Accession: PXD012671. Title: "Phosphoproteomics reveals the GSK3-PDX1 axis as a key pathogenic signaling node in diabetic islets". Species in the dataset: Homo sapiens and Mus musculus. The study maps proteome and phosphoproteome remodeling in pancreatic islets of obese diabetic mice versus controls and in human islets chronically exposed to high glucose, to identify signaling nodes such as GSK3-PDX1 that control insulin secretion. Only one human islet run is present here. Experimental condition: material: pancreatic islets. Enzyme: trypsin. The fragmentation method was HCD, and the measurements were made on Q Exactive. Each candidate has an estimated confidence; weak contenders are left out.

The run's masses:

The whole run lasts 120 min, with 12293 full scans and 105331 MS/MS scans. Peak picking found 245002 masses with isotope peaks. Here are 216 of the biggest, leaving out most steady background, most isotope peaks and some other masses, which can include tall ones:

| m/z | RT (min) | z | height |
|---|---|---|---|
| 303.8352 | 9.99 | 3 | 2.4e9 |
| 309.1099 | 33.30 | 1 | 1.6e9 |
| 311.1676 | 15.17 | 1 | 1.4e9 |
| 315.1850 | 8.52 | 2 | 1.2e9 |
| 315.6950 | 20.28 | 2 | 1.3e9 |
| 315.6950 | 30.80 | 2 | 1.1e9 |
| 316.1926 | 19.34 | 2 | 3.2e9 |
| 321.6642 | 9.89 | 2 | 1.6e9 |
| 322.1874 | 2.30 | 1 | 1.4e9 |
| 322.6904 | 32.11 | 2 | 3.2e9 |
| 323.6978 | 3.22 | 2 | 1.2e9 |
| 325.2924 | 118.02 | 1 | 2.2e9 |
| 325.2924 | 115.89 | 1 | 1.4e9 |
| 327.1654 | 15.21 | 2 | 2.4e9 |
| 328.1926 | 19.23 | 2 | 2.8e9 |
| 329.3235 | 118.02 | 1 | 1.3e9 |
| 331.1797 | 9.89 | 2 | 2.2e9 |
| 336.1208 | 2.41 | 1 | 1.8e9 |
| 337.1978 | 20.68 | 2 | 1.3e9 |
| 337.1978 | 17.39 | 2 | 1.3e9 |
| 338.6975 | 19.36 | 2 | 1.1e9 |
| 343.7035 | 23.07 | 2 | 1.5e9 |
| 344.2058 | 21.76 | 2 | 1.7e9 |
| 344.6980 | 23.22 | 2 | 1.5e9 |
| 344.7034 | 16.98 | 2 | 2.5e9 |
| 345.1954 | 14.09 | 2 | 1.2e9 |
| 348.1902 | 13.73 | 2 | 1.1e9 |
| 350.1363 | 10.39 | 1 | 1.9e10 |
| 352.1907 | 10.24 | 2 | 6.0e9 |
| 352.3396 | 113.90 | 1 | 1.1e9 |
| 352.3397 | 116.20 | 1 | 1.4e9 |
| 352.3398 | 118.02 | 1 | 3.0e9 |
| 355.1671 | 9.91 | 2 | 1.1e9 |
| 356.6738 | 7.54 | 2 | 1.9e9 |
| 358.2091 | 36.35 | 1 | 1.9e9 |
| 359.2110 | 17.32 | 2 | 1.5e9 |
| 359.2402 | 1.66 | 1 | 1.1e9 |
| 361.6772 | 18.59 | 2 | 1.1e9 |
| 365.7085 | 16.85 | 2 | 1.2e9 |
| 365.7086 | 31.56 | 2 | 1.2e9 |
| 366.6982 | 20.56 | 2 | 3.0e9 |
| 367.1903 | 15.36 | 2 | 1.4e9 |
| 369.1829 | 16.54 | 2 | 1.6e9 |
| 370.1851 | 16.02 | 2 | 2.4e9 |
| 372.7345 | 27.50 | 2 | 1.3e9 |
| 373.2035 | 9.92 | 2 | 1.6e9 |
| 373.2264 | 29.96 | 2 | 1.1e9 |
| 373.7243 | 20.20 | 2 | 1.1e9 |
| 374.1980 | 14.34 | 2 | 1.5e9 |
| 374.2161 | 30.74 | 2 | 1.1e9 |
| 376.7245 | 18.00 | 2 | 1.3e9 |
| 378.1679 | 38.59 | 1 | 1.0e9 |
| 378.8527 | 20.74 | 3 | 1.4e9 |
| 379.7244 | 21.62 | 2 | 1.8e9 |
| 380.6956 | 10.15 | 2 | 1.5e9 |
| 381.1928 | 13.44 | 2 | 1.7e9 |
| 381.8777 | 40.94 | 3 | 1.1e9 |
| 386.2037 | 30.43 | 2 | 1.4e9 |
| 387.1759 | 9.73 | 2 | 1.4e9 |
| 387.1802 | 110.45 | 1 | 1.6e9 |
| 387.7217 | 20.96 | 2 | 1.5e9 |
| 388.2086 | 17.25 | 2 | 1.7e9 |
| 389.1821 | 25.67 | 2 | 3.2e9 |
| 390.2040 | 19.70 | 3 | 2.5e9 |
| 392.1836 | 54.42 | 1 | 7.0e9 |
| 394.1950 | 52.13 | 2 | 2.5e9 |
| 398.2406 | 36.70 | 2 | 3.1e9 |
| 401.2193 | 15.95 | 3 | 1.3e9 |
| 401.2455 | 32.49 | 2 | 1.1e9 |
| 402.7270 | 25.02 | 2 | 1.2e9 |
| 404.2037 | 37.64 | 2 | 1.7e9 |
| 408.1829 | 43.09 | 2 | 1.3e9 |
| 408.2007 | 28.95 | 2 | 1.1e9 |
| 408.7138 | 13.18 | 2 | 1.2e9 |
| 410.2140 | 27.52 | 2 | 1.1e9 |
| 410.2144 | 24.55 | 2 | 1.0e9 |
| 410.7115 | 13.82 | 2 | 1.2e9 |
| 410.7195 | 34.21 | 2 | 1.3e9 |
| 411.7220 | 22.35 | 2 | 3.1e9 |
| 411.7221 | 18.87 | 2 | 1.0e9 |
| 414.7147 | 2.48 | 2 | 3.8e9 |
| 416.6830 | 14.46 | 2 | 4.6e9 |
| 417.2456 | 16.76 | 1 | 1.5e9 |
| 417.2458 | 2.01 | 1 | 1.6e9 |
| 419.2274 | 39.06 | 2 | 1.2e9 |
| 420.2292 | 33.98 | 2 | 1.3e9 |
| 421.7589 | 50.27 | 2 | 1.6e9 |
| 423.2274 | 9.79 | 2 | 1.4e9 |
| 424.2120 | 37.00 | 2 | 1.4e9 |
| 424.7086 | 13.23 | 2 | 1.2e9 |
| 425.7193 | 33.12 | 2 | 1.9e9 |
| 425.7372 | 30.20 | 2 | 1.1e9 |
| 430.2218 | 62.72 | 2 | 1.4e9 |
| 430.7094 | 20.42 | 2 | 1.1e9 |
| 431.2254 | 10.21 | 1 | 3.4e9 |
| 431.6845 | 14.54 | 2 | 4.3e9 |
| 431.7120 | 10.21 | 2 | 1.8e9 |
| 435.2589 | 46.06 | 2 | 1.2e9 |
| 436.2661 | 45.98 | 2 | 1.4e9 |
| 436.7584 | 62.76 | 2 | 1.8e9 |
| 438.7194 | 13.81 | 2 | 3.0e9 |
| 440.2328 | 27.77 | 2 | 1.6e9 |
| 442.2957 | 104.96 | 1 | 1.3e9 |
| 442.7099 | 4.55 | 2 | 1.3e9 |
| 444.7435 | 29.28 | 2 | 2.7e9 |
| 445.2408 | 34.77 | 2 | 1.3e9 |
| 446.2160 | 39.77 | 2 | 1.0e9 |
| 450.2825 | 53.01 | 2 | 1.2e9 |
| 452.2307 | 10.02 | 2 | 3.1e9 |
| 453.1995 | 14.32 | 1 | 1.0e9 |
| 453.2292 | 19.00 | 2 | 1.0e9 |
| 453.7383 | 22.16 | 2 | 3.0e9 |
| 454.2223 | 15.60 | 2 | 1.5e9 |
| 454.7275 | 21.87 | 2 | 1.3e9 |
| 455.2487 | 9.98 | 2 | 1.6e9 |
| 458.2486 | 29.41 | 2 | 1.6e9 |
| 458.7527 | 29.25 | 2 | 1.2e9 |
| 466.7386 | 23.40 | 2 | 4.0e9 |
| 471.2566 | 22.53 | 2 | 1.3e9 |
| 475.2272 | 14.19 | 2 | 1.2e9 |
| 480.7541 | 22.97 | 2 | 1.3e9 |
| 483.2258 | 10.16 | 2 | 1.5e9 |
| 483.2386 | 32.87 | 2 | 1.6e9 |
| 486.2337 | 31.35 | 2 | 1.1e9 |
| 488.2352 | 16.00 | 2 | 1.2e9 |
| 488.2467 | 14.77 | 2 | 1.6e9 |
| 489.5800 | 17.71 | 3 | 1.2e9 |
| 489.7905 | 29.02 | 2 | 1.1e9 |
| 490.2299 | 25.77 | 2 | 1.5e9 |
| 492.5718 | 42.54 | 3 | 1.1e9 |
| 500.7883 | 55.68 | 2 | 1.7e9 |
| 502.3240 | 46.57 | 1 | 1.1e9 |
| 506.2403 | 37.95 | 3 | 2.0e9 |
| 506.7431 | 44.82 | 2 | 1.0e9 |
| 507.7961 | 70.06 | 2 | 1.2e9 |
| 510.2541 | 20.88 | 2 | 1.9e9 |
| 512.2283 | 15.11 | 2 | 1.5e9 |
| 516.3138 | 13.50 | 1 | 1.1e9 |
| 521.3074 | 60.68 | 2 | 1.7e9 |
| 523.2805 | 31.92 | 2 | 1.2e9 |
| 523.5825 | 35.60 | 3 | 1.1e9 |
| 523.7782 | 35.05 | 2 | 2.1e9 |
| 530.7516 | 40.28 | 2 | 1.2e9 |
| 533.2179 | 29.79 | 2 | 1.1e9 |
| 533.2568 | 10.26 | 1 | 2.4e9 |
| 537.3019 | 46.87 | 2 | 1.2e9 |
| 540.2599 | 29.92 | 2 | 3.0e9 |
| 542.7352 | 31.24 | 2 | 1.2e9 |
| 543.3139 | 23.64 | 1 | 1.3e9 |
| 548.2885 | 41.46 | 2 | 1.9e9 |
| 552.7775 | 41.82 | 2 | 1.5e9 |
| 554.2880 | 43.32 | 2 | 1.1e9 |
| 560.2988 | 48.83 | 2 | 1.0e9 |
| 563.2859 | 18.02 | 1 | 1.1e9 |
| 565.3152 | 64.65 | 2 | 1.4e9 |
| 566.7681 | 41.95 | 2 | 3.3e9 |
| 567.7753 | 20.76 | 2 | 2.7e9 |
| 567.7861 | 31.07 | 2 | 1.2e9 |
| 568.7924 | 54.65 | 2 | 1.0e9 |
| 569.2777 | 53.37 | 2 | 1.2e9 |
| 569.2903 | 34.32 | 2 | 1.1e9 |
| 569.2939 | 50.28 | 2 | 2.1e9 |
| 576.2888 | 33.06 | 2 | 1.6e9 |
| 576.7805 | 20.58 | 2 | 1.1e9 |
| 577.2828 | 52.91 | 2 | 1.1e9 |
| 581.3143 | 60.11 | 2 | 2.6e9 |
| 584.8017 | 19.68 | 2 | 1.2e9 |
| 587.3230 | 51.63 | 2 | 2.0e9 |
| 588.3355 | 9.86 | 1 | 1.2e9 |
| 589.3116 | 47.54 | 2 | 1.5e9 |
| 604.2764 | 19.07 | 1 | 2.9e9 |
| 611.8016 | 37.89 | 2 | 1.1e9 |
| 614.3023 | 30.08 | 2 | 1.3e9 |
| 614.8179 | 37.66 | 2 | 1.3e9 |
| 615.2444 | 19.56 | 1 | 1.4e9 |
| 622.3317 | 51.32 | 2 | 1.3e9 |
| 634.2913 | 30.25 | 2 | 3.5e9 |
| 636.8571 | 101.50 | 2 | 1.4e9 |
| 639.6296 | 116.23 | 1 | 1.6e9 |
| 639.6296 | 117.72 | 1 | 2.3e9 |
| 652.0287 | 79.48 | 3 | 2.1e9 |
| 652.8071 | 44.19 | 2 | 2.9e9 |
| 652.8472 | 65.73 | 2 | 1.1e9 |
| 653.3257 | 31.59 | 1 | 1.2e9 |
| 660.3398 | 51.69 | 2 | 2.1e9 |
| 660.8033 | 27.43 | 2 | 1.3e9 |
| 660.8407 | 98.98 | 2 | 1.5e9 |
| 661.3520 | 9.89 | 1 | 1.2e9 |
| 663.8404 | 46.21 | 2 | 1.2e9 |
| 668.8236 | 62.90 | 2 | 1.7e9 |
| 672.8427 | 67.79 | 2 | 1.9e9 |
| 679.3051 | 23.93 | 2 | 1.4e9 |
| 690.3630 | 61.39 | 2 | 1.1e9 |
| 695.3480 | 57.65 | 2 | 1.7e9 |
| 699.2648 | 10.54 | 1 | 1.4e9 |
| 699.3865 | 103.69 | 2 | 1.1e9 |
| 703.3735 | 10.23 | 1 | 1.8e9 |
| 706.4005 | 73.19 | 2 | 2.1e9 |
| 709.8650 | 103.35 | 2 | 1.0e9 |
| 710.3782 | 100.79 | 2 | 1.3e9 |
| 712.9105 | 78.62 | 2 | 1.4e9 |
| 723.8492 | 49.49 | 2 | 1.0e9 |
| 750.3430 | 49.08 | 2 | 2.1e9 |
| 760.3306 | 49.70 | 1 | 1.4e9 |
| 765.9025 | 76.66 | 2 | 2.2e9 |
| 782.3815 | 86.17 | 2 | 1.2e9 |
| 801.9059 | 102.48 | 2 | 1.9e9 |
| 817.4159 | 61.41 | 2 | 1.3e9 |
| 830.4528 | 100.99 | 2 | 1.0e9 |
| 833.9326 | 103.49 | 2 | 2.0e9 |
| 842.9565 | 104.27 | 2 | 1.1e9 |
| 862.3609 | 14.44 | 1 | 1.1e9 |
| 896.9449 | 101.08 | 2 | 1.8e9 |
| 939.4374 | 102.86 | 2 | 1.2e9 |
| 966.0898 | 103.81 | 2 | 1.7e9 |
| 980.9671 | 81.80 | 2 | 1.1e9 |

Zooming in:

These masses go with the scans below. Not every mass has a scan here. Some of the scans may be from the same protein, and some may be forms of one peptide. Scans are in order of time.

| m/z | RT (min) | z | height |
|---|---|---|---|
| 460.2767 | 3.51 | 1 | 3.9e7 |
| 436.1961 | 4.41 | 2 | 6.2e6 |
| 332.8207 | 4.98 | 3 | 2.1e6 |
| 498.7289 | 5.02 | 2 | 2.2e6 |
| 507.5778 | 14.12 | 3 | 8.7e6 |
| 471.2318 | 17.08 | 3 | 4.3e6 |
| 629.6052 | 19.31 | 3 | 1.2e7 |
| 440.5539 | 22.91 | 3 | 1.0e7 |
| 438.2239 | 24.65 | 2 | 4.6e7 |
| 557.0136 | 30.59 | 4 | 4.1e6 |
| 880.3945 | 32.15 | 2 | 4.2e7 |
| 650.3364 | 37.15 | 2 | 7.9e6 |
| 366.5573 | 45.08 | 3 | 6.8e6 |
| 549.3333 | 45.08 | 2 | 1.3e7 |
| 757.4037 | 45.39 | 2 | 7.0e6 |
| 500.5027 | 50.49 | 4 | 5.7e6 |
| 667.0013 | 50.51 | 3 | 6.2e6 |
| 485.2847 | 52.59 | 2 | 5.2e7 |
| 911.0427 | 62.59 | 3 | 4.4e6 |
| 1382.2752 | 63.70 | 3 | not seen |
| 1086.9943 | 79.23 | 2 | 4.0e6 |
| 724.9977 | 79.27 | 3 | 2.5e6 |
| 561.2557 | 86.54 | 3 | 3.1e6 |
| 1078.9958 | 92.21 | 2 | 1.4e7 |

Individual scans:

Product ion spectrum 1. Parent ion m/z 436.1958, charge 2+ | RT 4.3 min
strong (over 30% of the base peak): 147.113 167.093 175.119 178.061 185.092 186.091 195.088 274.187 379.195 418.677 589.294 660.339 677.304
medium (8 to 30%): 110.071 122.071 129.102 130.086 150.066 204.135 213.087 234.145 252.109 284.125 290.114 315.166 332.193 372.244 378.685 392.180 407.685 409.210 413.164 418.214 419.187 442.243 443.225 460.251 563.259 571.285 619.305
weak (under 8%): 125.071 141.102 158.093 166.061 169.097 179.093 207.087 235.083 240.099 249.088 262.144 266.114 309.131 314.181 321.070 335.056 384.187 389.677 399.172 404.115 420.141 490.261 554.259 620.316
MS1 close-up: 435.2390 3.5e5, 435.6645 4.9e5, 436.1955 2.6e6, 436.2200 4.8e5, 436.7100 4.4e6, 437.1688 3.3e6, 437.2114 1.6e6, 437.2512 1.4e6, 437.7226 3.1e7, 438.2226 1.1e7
Assigned peaks:
  110.071 imm H
  158.093 y1-NH3
  167.093 a2
  175.119 y1
  195.088 b2
  235.083 b4++
  274.187 y2
  309.131 b3
  399.172 y6-NH3++
  407.685 y6++
  563.259 y4
  677.304 y5
Sequence: GHNC(cam)EVR
Confidence in the match: confident
Further peaks fit a co-eluting peptide: DPAEQQGK [z=2] - y1 147.113, y2 204.135, b2 213.087, b3 284.125, y3 332.193, b4 413.164, y4 460.251, y5 589.294

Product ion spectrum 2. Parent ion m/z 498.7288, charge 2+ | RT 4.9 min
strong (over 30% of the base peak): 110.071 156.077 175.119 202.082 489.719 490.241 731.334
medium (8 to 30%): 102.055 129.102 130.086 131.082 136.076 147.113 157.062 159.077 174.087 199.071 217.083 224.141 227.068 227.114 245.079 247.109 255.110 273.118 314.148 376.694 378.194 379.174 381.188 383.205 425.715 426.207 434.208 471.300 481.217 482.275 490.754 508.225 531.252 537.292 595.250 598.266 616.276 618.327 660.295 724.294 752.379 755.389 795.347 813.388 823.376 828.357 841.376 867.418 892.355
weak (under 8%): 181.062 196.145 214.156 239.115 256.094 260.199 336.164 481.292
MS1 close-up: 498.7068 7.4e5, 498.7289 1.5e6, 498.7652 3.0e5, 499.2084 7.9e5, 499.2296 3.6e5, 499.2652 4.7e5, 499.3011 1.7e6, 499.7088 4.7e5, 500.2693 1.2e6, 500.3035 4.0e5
Assigned peaks:
  102.055 a1
  110.071 imm H
  156.077 y1
  217.083 a2
  227.068 b2-H2O
  227.114 y2
  245.079 b2
  376.694 y7++
  381.188 y4
  434.208 y8++
  489.719 precursor-H2O++
  537.292 y5
  598.266 b5-H2O
  616.276 b5
  752.379 y7
  813.388 a8
  823.376 b8-H2O
  841.376 b8
  867.418 y8
Sequence: EDSQRPGAH
Confidence in the match: confident

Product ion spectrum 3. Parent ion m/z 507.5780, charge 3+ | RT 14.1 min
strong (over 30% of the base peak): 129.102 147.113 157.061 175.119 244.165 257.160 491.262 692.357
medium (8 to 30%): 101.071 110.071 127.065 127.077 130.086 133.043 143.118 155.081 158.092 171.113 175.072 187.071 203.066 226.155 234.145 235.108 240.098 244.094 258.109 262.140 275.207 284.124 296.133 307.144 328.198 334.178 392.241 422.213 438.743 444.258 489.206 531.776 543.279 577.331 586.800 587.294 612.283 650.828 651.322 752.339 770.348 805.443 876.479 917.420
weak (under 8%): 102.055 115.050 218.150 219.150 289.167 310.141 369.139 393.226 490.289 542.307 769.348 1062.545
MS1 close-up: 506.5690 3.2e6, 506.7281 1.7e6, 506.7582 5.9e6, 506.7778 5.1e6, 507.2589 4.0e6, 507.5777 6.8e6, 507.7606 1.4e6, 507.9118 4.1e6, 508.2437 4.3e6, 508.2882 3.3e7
Assigned peaks:
  101.071 imm Q
  102.055 imm E
  129.102 y1-H2O
  130.086 y1-NH3
  147.113 y1
  175.072 a2
  203.066 b2
  240.098 GEA-H2O internal
  258.109 GEA internal
  275.207 y2
  289.167 y5++
  438.743 y8++
  531.776 y10++
  577.331 y5
  586.800 y11-H2O++
  587.294 y11-NH3++
  650.828 y12-H2O++
  651.322 y12-NH3++
  692.357 y6
  805.443 y7
  876.479 y8
  1062.545 y10
Sequence: SDQQGEALDSSQKK
Confidence in the match: confident

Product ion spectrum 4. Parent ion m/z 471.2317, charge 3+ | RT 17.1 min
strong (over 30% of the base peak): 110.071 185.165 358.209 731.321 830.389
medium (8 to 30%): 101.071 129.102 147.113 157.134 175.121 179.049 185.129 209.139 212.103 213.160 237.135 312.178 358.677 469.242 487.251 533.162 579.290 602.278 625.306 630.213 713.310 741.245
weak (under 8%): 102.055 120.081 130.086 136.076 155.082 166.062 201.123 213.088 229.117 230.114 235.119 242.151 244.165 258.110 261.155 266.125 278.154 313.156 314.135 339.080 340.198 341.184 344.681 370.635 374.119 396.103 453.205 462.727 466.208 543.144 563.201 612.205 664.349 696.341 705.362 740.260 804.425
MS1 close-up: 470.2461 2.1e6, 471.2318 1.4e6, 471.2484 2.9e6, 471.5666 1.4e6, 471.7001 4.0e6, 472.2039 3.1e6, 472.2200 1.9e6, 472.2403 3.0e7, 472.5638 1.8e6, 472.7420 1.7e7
Assigned peaks:
  101.071 imm Q
  102.055 imm E
  110.071 imm H
  175.121 y1
  266.125 b2
  312.178 y2
  313.156 y5++
  358.677 b6++
  466.208 b4
  579.290 b5
  625.306 y5
  696.341 y6
Sequence: HQEALHAPTDHR
Confidence in the match: confident

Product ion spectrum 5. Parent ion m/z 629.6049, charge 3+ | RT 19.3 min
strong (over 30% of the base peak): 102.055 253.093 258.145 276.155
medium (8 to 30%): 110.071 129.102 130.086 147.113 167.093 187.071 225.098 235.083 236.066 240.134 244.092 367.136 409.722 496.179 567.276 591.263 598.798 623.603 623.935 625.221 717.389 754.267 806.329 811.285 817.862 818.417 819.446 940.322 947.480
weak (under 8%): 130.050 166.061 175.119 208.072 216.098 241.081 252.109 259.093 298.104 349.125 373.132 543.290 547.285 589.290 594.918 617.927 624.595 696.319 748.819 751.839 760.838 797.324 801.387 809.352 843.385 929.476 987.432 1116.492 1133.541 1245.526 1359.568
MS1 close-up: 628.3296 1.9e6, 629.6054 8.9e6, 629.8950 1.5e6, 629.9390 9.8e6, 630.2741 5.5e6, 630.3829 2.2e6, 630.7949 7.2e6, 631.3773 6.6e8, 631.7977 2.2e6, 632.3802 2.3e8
Assigned peaks:
  102.055 imm E
  110.071 imm H
  129.102 y1-H2O
  130.086 y1-NH3
  147.113 y1
  187.071 EG internal
  216.098 NE-CO internal
  225.098 a2
  235.083 b2-H2O
  241.081 EE-H2O internal
  244.092 NE internal
  252.109 HN internal
  253.093 b2
  258.145 y2-H2O
  259.093 EE internal
  276.155 y2
  349.125 b3-H2O
  367.136 b3
  373.132 NEE internal
  409.722 y7++
  496.179 b4
  547.285 y4
  567.276 y10++
  591.263 y15+++
  623.603 precursor-H2O+++
  623.935 precursor-NH3+++
  625.221 b5
  696.319 y12++
  717.389 y6
  748.819 b13++
  751.839 y13-H2O++
  754.267 b6
  760.838 y13++
  797.324 b14-H2O++
  806.329 b14++
  809.352 y14-NH3++
  811.285 b7
  817.862 y14++
  929.476 y8-H2O
  940.322 b8
  947.480 y8
  1133.541 y10
Sequence: DHNEEEGEETGLRDEK
Confidence in the match: confident

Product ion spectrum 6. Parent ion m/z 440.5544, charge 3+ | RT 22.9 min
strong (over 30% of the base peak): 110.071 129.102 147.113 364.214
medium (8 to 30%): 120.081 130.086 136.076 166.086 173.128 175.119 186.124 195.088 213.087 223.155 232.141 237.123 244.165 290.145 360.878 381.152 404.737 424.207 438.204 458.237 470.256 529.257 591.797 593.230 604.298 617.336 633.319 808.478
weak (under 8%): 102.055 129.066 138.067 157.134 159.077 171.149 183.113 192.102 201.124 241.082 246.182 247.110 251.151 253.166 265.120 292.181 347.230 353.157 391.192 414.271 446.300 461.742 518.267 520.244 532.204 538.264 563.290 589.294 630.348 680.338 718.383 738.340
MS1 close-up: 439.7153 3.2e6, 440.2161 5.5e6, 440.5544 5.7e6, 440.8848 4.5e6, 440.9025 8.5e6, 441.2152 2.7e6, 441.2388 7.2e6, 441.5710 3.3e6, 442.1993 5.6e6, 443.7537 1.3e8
Assigned peaks:
  102.055 imm E
  110.071 imm H
  175.119 y1
  195.088 b2
  232.141 y2
  353.157 a4
  364.214 y6++
  381.152 b4
  458.237 y4
  461.742 y8-NH3++
  470.256 y8++
  563.290 y10++
  591.797 y11++
  593.230 b6
Sequence: HGGEPDLRPEGR
Confidence in the match: confident

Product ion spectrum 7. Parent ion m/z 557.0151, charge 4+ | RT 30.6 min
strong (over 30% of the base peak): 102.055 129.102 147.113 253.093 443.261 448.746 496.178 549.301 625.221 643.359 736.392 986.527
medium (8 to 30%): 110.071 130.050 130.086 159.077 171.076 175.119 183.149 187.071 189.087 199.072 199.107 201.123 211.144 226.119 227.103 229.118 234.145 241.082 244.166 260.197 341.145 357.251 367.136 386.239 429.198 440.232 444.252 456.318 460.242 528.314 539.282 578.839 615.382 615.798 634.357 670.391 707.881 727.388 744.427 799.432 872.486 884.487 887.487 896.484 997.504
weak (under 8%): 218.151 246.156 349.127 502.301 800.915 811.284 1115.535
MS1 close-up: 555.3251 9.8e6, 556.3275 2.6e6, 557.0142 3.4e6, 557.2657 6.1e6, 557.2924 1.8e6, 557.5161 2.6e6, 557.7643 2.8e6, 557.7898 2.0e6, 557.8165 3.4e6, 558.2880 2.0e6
Against scan 5, this peptide measures about 338.24 Da heavier. Shared peaks include scan 5's b2, b3, b4, b5, b7 and y1. Shifted by that mass, divided by the ion's charge: that scan's y7++ to 578.839 (y10++ here), y10++ to 736.392 (y13++ here).
Assigned peaks:
  102.055 imm E
  110.071 imm H
  129.102 y1-H2O
  130.086 y1-NH3
  147.113 y1
  253.093 b2
  260.197 y2
  349.127 b3-H2O
  357.251 y3
  367.136 b3
  443.261 y7++
  496.178 b4
  528.314 y9++
  578.839 y10++
  625.221 b5
  634.357 y11-H2O++
  643.359 y11++
  707.881 y12++
  727.388 y13-H2O++
  736.392 y13++
  800.915 y14++
  811.284 b7
Sequence: DHNEEEGEETGLRDEKPIK
Confidence in the match: confident

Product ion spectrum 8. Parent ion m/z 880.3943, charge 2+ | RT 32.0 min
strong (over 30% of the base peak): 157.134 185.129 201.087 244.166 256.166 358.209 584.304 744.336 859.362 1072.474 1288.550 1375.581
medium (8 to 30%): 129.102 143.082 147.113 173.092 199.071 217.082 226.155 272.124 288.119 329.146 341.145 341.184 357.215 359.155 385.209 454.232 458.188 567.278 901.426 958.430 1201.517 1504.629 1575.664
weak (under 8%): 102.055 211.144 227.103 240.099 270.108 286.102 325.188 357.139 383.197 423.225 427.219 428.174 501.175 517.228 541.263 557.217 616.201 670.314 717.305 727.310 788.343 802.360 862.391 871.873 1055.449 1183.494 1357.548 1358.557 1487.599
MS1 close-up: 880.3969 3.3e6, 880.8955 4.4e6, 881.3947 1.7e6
Assigned peaks:
  102.055 imm E
  129.102 y1-H2O
  143.082 AA internal
  147.113 y1
  157.134 a2
  173.092 AE-CO internal
  185.129 b2
  199.071 ES-H2O internal
  201.087 AE internal
  217.082 ES internal
  226.155 y2-H2O
  227.103 PE internal
  244.166 y2
  256.166 b3
  270.108 AES-H2O internal
  272.124 AAE internal
  288.119 AES internal
  329.146 NVD internal
  341.145 PEN internal
  341.184 y3-NH3
  357.215 a4
  358.209 y3
  359.155 AAES internal
  385.209 b4
  454.232 b5-H2O
  458.188 ENVD internal
  501.175 C(cam)PEN internal
  541.263 b6-H2O
  567.278 y5-NH3
  584.304 y5
  727.310 y6-NH3
  744.336 y6
  802.360 b8
  859.362 y7
  871.873 precursor-NH3++
  901.426 b9
  958.430 y8
  1055.449 y9-NH3
  1072.474 y9
  1201.517 y10
  1288.550 y11
  1358.557 y12-NH3
  1375.581 y12
  1487.599 y13-NH3
  1504.629 y13
  1575.664 y14
Sequence: IAAESSENVDC(cam)PENPK
Confidence in the match: confident

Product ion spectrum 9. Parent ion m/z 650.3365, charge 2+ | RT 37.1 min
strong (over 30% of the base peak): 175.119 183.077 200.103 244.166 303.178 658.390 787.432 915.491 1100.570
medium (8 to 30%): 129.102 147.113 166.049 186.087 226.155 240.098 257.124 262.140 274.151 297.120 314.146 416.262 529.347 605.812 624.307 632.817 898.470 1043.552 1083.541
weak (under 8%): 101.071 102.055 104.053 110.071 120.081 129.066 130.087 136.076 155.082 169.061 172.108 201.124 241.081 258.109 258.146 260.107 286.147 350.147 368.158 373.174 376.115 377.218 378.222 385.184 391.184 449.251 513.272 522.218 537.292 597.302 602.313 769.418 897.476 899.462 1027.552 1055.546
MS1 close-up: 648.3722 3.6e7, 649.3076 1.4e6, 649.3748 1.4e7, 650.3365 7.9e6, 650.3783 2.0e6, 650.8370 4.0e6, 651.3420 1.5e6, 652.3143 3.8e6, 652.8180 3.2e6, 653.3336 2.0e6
Assigned peaks:
  101.071 imm Q
  102.055 imm E
  172.108 a2
  175.119 y1
  183.077 b2-NH3
  186.087 QG internal
  200.103 b2
  240.098 b3-NH3
  257.124 b3
  258.109 QE internal
  303.178 y2
  314.146 QGQ internal
  368.158 b4-NH3
  385.184 b4
  416.262 y3
  513.272 y8-H2O++
  529.347 y4
  605.812 y10-H2O++
  658.390 y5
  769.418 y6-H2O
  787.432 y6
  897.476 y7-H2O
  898.470 y7-NH3
  915.491 y7
  1043.552 y8
  1083.541 y9-NH3
  1100.570 y9
Sequence: AQGQQEELLQR
Confidence in the match: confident

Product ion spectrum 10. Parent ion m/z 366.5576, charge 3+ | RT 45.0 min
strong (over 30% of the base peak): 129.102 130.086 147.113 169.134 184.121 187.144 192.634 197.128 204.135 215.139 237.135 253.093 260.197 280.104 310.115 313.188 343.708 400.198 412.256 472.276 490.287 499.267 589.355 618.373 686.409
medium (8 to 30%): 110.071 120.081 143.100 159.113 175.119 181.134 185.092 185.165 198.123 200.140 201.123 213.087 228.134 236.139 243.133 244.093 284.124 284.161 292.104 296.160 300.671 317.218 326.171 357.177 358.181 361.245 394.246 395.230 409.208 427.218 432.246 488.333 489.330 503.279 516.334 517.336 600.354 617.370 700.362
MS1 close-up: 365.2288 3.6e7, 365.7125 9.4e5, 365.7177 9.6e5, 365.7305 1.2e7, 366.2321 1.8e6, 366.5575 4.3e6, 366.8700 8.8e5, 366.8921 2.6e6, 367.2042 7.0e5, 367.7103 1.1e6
Assigned peaks:
  129.102 y1-H2O
  130.086 y1-NH3
  147.113 y1
  198.123 b2-H2O
  237.135 y4-NH3++
  260.197 y2
  284.161 SPV internal
  296.160 b3-NH3
  313.188 b3
  326.171 PVE internal
  343.708 y6++
  361.245 y3
  394.246 b4-H2O
  395.230 b4-NH3
  412.256 b4
  427.218 PVET internal
  472.276 y4-H2O
  490.287 y4
  589.355 y5
  686.409 y6
Sequence: KSPVPVETLK
Confidence in the match: confident

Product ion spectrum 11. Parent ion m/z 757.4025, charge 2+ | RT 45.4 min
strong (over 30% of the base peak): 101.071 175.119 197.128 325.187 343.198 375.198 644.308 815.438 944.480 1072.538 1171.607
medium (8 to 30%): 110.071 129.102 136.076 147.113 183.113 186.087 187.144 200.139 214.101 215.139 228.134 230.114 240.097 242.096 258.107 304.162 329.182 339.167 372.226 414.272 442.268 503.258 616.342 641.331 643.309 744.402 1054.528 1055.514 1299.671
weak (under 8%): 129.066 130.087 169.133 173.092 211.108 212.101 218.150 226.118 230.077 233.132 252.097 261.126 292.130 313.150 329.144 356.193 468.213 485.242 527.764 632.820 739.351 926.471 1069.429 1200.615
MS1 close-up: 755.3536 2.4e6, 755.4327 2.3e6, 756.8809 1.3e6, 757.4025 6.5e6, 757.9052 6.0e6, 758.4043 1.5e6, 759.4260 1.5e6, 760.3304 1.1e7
Assigned peaks:
  101.071 imm Q
  175.119 y1
  187.144 a2
  197.128 b2-H2O
  200.139 QV-CO internal
  212.101 TQ-H2O internal
  215.139 b2
  228.134 QV internal
  230.114 TQ internal
  240.097 QE-H2O internal
  258.107 QE internal
  304.162 y2
  325.187 b3-H2O
  329.144 QEA internal
  329.182 TQV internal
  343.198 b3
  356.193 QVQ internal
  375.198 y3
  414.272 a4
  442.268 b4
  485.242 y4-H2O
  503.258 y4
  527.764 y9-H2O++
  616.342 y5
  641.331 y11-H2O++
  744.402 y6
  815.438 y7
  926.471 y8-H2O
  944.480 y8
  1054.528 y9-H2O
  1055.514 y9-NH3
  1072.538 y9
  1171.607 y10
  1299.671 y11
Sequence: LTQVQEAQLQAER
Confidence in the match: confident

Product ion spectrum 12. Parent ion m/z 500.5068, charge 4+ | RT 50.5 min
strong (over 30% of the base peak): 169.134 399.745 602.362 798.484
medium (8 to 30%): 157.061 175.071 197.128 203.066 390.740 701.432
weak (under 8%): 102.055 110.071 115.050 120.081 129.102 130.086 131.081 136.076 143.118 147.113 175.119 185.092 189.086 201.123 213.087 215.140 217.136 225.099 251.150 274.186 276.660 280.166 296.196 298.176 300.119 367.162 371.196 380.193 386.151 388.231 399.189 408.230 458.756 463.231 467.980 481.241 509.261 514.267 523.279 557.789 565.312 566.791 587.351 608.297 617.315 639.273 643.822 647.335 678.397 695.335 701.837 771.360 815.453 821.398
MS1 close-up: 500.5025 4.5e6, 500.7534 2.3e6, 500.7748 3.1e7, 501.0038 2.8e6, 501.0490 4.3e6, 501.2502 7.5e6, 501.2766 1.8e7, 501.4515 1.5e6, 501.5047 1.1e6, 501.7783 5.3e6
Assigned peaks:
  102.055 imm E
  110.071 imm H
  136.076 imm Y
  175.119 y1
  251.150 b2
  274.186 y2
  380.193 b3
  408.230 y6++
  458.756 y7++
  463.231 b4-H2O
  481.241 b4
  514.267 y8-H2O++
  523.279 y8++
  557.789 y9-H2O++
  565.312 y4
  566.791 y9++
  617.315 y10++
  643.822 y11-H2O++
  678.397 y5
  695.335 b6
  701.837 y12-NH3++
  815.453 y6
Sequence: LHETVDATSETHIYQVR
Confidence in the match: fairly confident
Further peaks fit a co-eluting peptide: SDPVTLNVR [z=2] - b2 203.066, b3 300.119, y3 388.231, b4 399.189, y5 602.362, y6 701.432, y7 798.484

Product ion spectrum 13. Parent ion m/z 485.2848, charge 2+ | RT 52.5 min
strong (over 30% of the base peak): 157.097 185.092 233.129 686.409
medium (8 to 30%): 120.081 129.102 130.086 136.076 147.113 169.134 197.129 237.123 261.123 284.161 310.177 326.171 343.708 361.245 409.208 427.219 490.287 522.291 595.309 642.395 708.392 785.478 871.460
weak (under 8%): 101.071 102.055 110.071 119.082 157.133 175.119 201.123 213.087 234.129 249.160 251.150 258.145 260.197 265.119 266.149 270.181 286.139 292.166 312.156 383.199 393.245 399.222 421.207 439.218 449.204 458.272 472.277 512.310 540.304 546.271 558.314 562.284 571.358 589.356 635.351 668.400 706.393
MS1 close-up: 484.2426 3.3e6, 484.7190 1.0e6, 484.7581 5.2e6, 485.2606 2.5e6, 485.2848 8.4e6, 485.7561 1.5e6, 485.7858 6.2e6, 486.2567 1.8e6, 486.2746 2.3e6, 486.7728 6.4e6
Relative to scan 10, this peptide measures about 128.10 Da lighter. The peaks in common include that scan's y1, y2, y3, y4, y5, y6 and y6++. Shifted by that mass: scan 10's b3 to 185.092 (b2 here), b4 to 284.161 (b3 here).
Assigned peaks:
  102.055 imm E
  129.102 y1-H2O
  130.086 y1-NH3
  147.113 y1
  157.097 a2
  169.134 PV-CO internal
  185.092 b2
  197.129 PV internal
  260.197 y2
  266.149 b3-H2O
  284.161 b3
  326.171 PVE internal
  343.708 y6++
  361.245 y3
  393.245 y7++
  427.219 PVET internal
  472.277 y4-H2O
  490.287 y4
  522.291 PVPVE internal
  540.304 PVETL internal
  589.356 y5
  668.400 y6-H2O
  686.409 y6
  785.478 y7
Sequence: SPVPVETLK
Confidence in the match: confident

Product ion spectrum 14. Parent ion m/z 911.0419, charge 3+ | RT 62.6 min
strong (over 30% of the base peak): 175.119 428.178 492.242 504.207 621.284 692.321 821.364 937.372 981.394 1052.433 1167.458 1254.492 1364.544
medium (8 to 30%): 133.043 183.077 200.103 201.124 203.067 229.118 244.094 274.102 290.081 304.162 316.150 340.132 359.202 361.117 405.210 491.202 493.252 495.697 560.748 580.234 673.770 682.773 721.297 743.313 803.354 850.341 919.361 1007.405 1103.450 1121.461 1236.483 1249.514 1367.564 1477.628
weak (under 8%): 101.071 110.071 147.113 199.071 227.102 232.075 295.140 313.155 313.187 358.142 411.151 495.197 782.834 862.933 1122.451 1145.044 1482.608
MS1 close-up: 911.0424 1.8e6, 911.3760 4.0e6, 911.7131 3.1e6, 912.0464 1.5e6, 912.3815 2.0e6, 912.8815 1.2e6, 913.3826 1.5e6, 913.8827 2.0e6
Assigned peaks:
  101.071 imm Q
  110.071 imm H
  133.043 imm C(cam)
  175.119 y1
  201.124 IS internal
  203.067 SD internal
  227.102 PE internal
  229.118 DI internal
  232.075 AC(cam) internal
  244.094 QD internal
  274.102 SDA internal
  290.081 C(cam)E internal
  304.162 y2
  316.150 DIS internal
  340.132 b3-H2O
  358.142 b3
  361.117 AC(cam)E internal
  405.210 y3
  428.178 PSQD internal
  491.202 y8++
  492.242 y4
  580.234 PEHES internal
  621.284 y5
  673.770 b12-H2O++
  682.773 b12++
  692.321 y6
  721.297 b6
  782.834 b14++
  803.354 y7-H2O
  821.364 y7
  850.341 b7
  919.361 b8-H2O
  937.372 b8
  981.394 y8
  1052.433 y9
  1103.450 b10-H2O
  1121.461 b10
  1167.458 y10
  1236.483 y11-H2O
  1249.514 b11
  1254.492 y11
  1364.544 b12
  1367.564 y12
  1477.628 b13
  1482.608 y13
Sequence: C(pyrocam)TLPEHESPSQDISDAC(cam)EAESTER
Confidence in the match: leaning

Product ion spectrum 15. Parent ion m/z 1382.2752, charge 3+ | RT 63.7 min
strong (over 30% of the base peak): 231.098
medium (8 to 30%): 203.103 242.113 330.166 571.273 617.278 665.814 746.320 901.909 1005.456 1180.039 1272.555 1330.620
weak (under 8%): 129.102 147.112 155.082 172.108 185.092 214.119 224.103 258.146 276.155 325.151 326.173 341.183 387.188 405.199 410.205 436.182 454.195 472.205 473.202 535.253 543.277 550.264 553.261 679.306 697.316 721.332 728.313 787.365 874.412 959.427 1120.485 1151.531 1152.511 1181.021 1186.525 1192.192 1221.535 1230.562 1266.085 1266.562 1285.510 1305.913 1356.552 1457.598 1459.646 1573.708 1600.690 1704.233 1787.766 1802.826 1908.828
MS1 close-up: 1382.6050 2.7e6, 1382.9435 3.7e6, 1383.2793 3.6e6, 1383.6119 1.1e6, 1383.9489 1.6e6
Assigned peaks:
  129.102 y1-H2O
  147.112 y1
  155.082 PG internal
  185.092 SP internal
  203.103 y3++
  224.103 PGS-H2O internal
  231.098 b2
  242.113 PGS internal
  258.146 y2-H2O
  276.155 y2
  326.173 EVP internal
  330.166 b3
  341.183 VPGS internal
  387.188 y3-H2O
  405.199 y3
  410.205 PGSPA internal
  473.202 TQNE internal
  543.277 a6
  553.261 b6-H2O
  571.273 b6
  617.278 y5
  665.814 y11++
  721.332 y12-H2O++
  728.313 y6-H2O
  746.320 y6
  787.365 y13++
  874.412 y7
  901.909 y15++
  959.427 y16++
  1005.456 y8
  1120.485 y9
  1151.531 y20++
  1180.039 y21++
  1230.562 y22++
  1266.085 y23++
  1272.555 y36+++
  1330.620 y11
  1573.708 y13
  1787.766 y33++
  1802.826 y15
Sequence: TEVPGSPAGTEGNC(cam)QEATGPSTVDTQNEPLDMKEPDEEK
Confidence in the match: confident

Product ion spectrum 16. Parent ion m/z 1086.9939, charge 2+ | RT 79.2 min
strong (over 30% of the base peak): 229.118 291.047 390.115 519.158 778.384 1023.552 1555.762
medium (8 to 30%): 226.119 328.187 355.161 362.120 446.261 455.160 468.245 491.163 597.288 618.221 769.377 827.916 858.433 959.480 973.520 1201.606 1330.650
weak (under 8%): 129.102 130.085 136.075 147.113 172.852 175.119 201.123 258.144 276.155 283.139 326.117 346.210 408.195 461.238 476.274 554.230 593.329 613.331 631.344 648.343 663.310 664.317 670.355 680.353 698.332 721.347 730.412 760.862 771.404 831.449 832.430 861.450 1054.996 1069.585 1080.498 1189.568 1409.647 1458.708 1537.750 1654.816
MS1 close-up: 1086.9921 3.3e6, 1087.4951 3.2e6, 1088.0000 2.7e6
Assigned peaks:
  129.102 y1-H2O
  130.085 y1-NH3
  147.113 y1
  201.123 SL internal
  226.119 PQ internal
  229.118 VE internal
  258.144 y2-H2O
  276.155 y2
  291.047 b2
  326.117 b3-CH4SO
  328.187 VEV internal
  355.161 PQE internal
  362.120 a3
  390.115 b3
  455.160 b4-CH4SO
  468.245 PQEL internal
  476.274 y4
  491.163 a4
  519.158 b4
  554.230 b5-CH4SO
  597.288 PQELE internal
  613.331 y5
  618.221 b5
  670.355 y6
  698.332 PQELET internal
  721.347 y13-NH3++
  769.377 y14-H2O++
  771.404 y7
  778.384 y14++
  827.916 y15++
  858.433 y8
  959.480 y9
  1054.996 precursor-CH4SO++
  1201.606 y11
  1330.650 y12
  1458.708 y13
  1537.750 y14-H2O
  1555.762 y14
  1654.816 y15
Sequence: C(pyrocam)M(ox)VEVPQELETSTGHSLEK
Confidence in the match: fairly confident

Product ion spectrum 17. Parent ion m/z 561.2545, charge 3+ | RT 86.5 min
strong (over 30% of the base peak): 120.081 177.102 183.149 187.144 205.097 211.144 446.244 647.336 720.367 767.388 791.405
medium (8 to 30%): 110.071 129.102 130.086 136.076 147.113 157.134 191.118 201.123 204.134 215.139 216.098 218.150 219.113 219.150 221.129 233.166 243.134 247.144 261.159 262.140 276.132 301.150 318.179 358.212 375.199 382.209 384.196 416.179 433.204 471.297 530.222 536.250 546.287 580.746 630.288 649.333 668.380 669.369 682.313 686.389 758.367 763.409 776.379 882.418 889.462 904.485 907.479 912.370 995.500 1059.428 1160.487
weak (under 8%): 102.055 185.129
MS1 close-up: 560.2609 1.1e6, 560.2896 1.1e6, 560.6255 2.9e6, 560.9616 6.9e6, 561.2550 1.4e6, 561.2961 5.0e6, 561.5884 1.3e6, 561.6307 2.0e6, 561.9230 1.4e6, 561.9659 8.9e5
Assigned peaks:
  110.071 imm H
  120.081 imm F
  129.102 y1-H2O
  130.086 y1-NH3
  147.113 y1
  177.102 a2
  205.097 b2
  262.140 y2
  276.132 b3
  318.179 AFV internal
  530.222 y9++
  580.746 y10++
  682.313 y6
  912.370 y8
  1059.428 y9
  1160.487 y10
Sequence: GFAFVTFDDHD(-h2o)SVDK
Confidence in the match: tentative
Also possible: GFAFVTFDDHDS(-h2o)VDK, doubtful; GFAFVTFD(-h2o)DHDSVDK, doubtful; GFAFVTFDD(-h2o)HDSVDK, doubtful

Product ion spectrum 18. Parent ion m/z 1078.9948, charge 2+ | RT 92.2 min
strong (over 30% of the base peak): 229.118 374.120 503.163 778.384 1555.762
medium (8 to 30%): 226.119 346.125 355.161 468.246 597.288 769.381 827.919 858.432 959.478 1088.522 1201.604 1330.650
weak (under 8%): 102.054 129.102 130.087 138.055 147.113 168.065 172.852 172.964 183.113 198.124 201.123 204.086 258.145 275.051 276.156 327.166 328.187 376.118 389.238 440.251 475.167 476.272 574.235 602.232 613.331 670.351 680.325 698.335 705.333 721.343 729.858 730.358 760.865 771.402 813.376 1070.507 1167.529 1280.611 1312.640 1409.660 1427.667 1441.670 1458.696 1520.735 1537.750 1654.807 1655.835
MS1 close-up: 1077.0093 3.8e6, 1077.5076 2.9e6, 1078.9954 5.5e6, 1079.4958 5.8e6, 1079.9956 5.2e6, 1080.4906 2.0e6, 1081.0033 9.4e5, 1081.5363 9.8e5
Relative to scan 16, the neutral mass is about 16.00 Da lighter. Shared peaks include scan 16's y8, y9, y11, y12, y13, y14, y14++ and y15++. Shifted by that mass: that scan's b2 to 275.051, b3 to 374.120, b4 to 503.163, b5 to 602.232.
Assigned peaks:
  102.054 imm E
  129.102 y1-H2O
  130.087 y1-NH3
  147.113 y1
  183.113 SL-H2O internal
  198.124 PQ-CO internal
  201.123 SL internal
  226.119 PQ internal
  229.118 VE internal
  258.145 y2-H2O
  275.051 b2
  276.156 y2
  328.187 VEV internal
  346.125 a3
  355.161 PQE internal
  374.120 b3
  389.238 y3
  468.246 PQEL internal
  475.167 a4
  476.272 y4
  503.163 b4
  574.235 a5
  597.288 PQELE internal
  602.232 b5
  613.331 y5
  670.351 y6
  698.335 PQELET internal
  721.343 y13-NH3++
  729.858 y13++
  730.358 y13++ isotope
  769.381 y14-H2O++
  771.402 y7
  778.384 y14++
  827.919 y15++
  858.432 y8
  959.478 y9
  1070.507 y10-H2O
  1088.522 y10
  1201.604 y11
  1312.640 y12-H2O
  1330.650 y12
  1441.670 y13-NH3
  1458.696 y13
  1537.750 y14-H2O
  1555.762 y14
Sequence: C(pyrocam)MVEVPQELETSTGHSLEK
Confidence in the match: leaning

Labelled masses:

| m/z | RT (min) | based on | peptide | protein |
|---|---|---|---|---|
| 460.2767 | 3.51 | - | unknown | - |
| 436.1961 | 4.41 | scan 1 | GHNC(cam)EVR | HNRNPA1 (or a close relative) |
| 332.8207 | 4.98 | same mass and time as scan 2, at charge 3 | EDSQRPGAH | HNRNPA1 (or a close relative) |
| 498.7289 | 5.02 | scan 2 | EDSQRPGAH | HNRNPA1 (or a close relative) |
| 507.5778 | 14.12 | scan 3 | SDQQGEALDSSQKK | LRRFIP1 |
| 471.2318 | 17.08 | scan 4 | HQEALHAPTDHR | CDC42BPG |
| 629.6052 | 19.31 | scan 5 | DHNEEEGEETGLRDEK | LRRFIP1 |
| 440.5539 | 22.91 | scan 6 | HGGEPDLRPEGR | CDC42BPG |
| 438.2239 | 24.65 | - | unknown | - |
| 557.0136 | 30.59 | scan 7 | DHNEEEGEETGLRDEKPIK | LRRFIP1 |
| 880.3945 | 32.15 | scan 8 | IAAESSENVDC(cam)PENPK | LRRFIP1 |
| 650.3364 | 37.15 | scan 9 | AQGQQEELLQR | CDC42BPG |
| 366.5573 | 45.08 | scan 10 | KSPVPVETLK | LRRFIP1 |
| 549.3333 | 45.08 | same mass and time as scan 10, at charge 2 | KSPVPVETLK | LRRFIP1 |
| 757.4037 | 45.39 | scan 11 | LTQVQEAQLQAER | CDC42BPG |
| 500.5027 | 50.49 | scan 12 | LHETVDATSETHIYQVR | CPSF2 |
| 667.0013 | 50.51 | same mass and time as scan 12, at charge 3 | LHETVDATSETHIYQVR | CPSF2 |
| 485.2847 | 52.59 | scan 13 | SPVPVETLK | LRRFIP1 |
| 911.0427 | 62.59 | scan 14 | C(pyrocam)TLPEHESPSQDISDAC(cam)EAESTER (uncertain) | LRRFIP1, if the peptide is right |
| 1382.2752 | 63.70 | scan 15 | TEVPGSPAGTEGNC(cam)QEATGPSTVDTQNEPLDMKEPDEEK | LRRFIP1 |
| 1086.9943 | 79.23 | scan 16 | C(pyrocam)M(ox)VEVPQELETSTGHSLEK | LRRFIP1 |
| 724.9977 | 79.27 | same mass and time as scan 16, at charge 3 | C(pyrocam)M(ox)VEVPQELETSTGHSLEK | LRRFIP1 |
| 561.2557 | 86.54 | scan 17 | GFAFVTFDDHD(-h2o)SVDK (site uncertain) | HNRNPA1 (or a close relative) |
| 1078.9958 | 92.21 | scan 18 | C(pyrocam)MVEVPQELETSTGHSLEK (uncertain) | LRRFIP1, if the peptide is right |

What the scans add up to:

- Scans 1, 2 and 17: 3 peptides of Heterogeneous nuclear ribonucleoprotein A1 (HNRNPA1, P09651). These scans cover residues 93-101, 147-161 and 172-178 of its 372 residues. Each could also come from a close relative.
- Scans 3, 5, 7, 8, 10, 13, 15 and 16: 8 peptides of Leucine-rich repeat flightless-interacting protein 1 (LRRFIP1, Q32MZ4). These scans cover residues 456-474, 497-568, 580-589 and 634-649 of its 808 residues. Scans 14 and 18 may belong here too.
- Scans 4, 6, 9 and 11: 4 peptides of Serine/threonine-protein kinase MRCK gamma (CDC42BPG, Q6DT37). These scans cover residues 433-444, 515-525, 763-775 and 838-849 of its 1551 residues.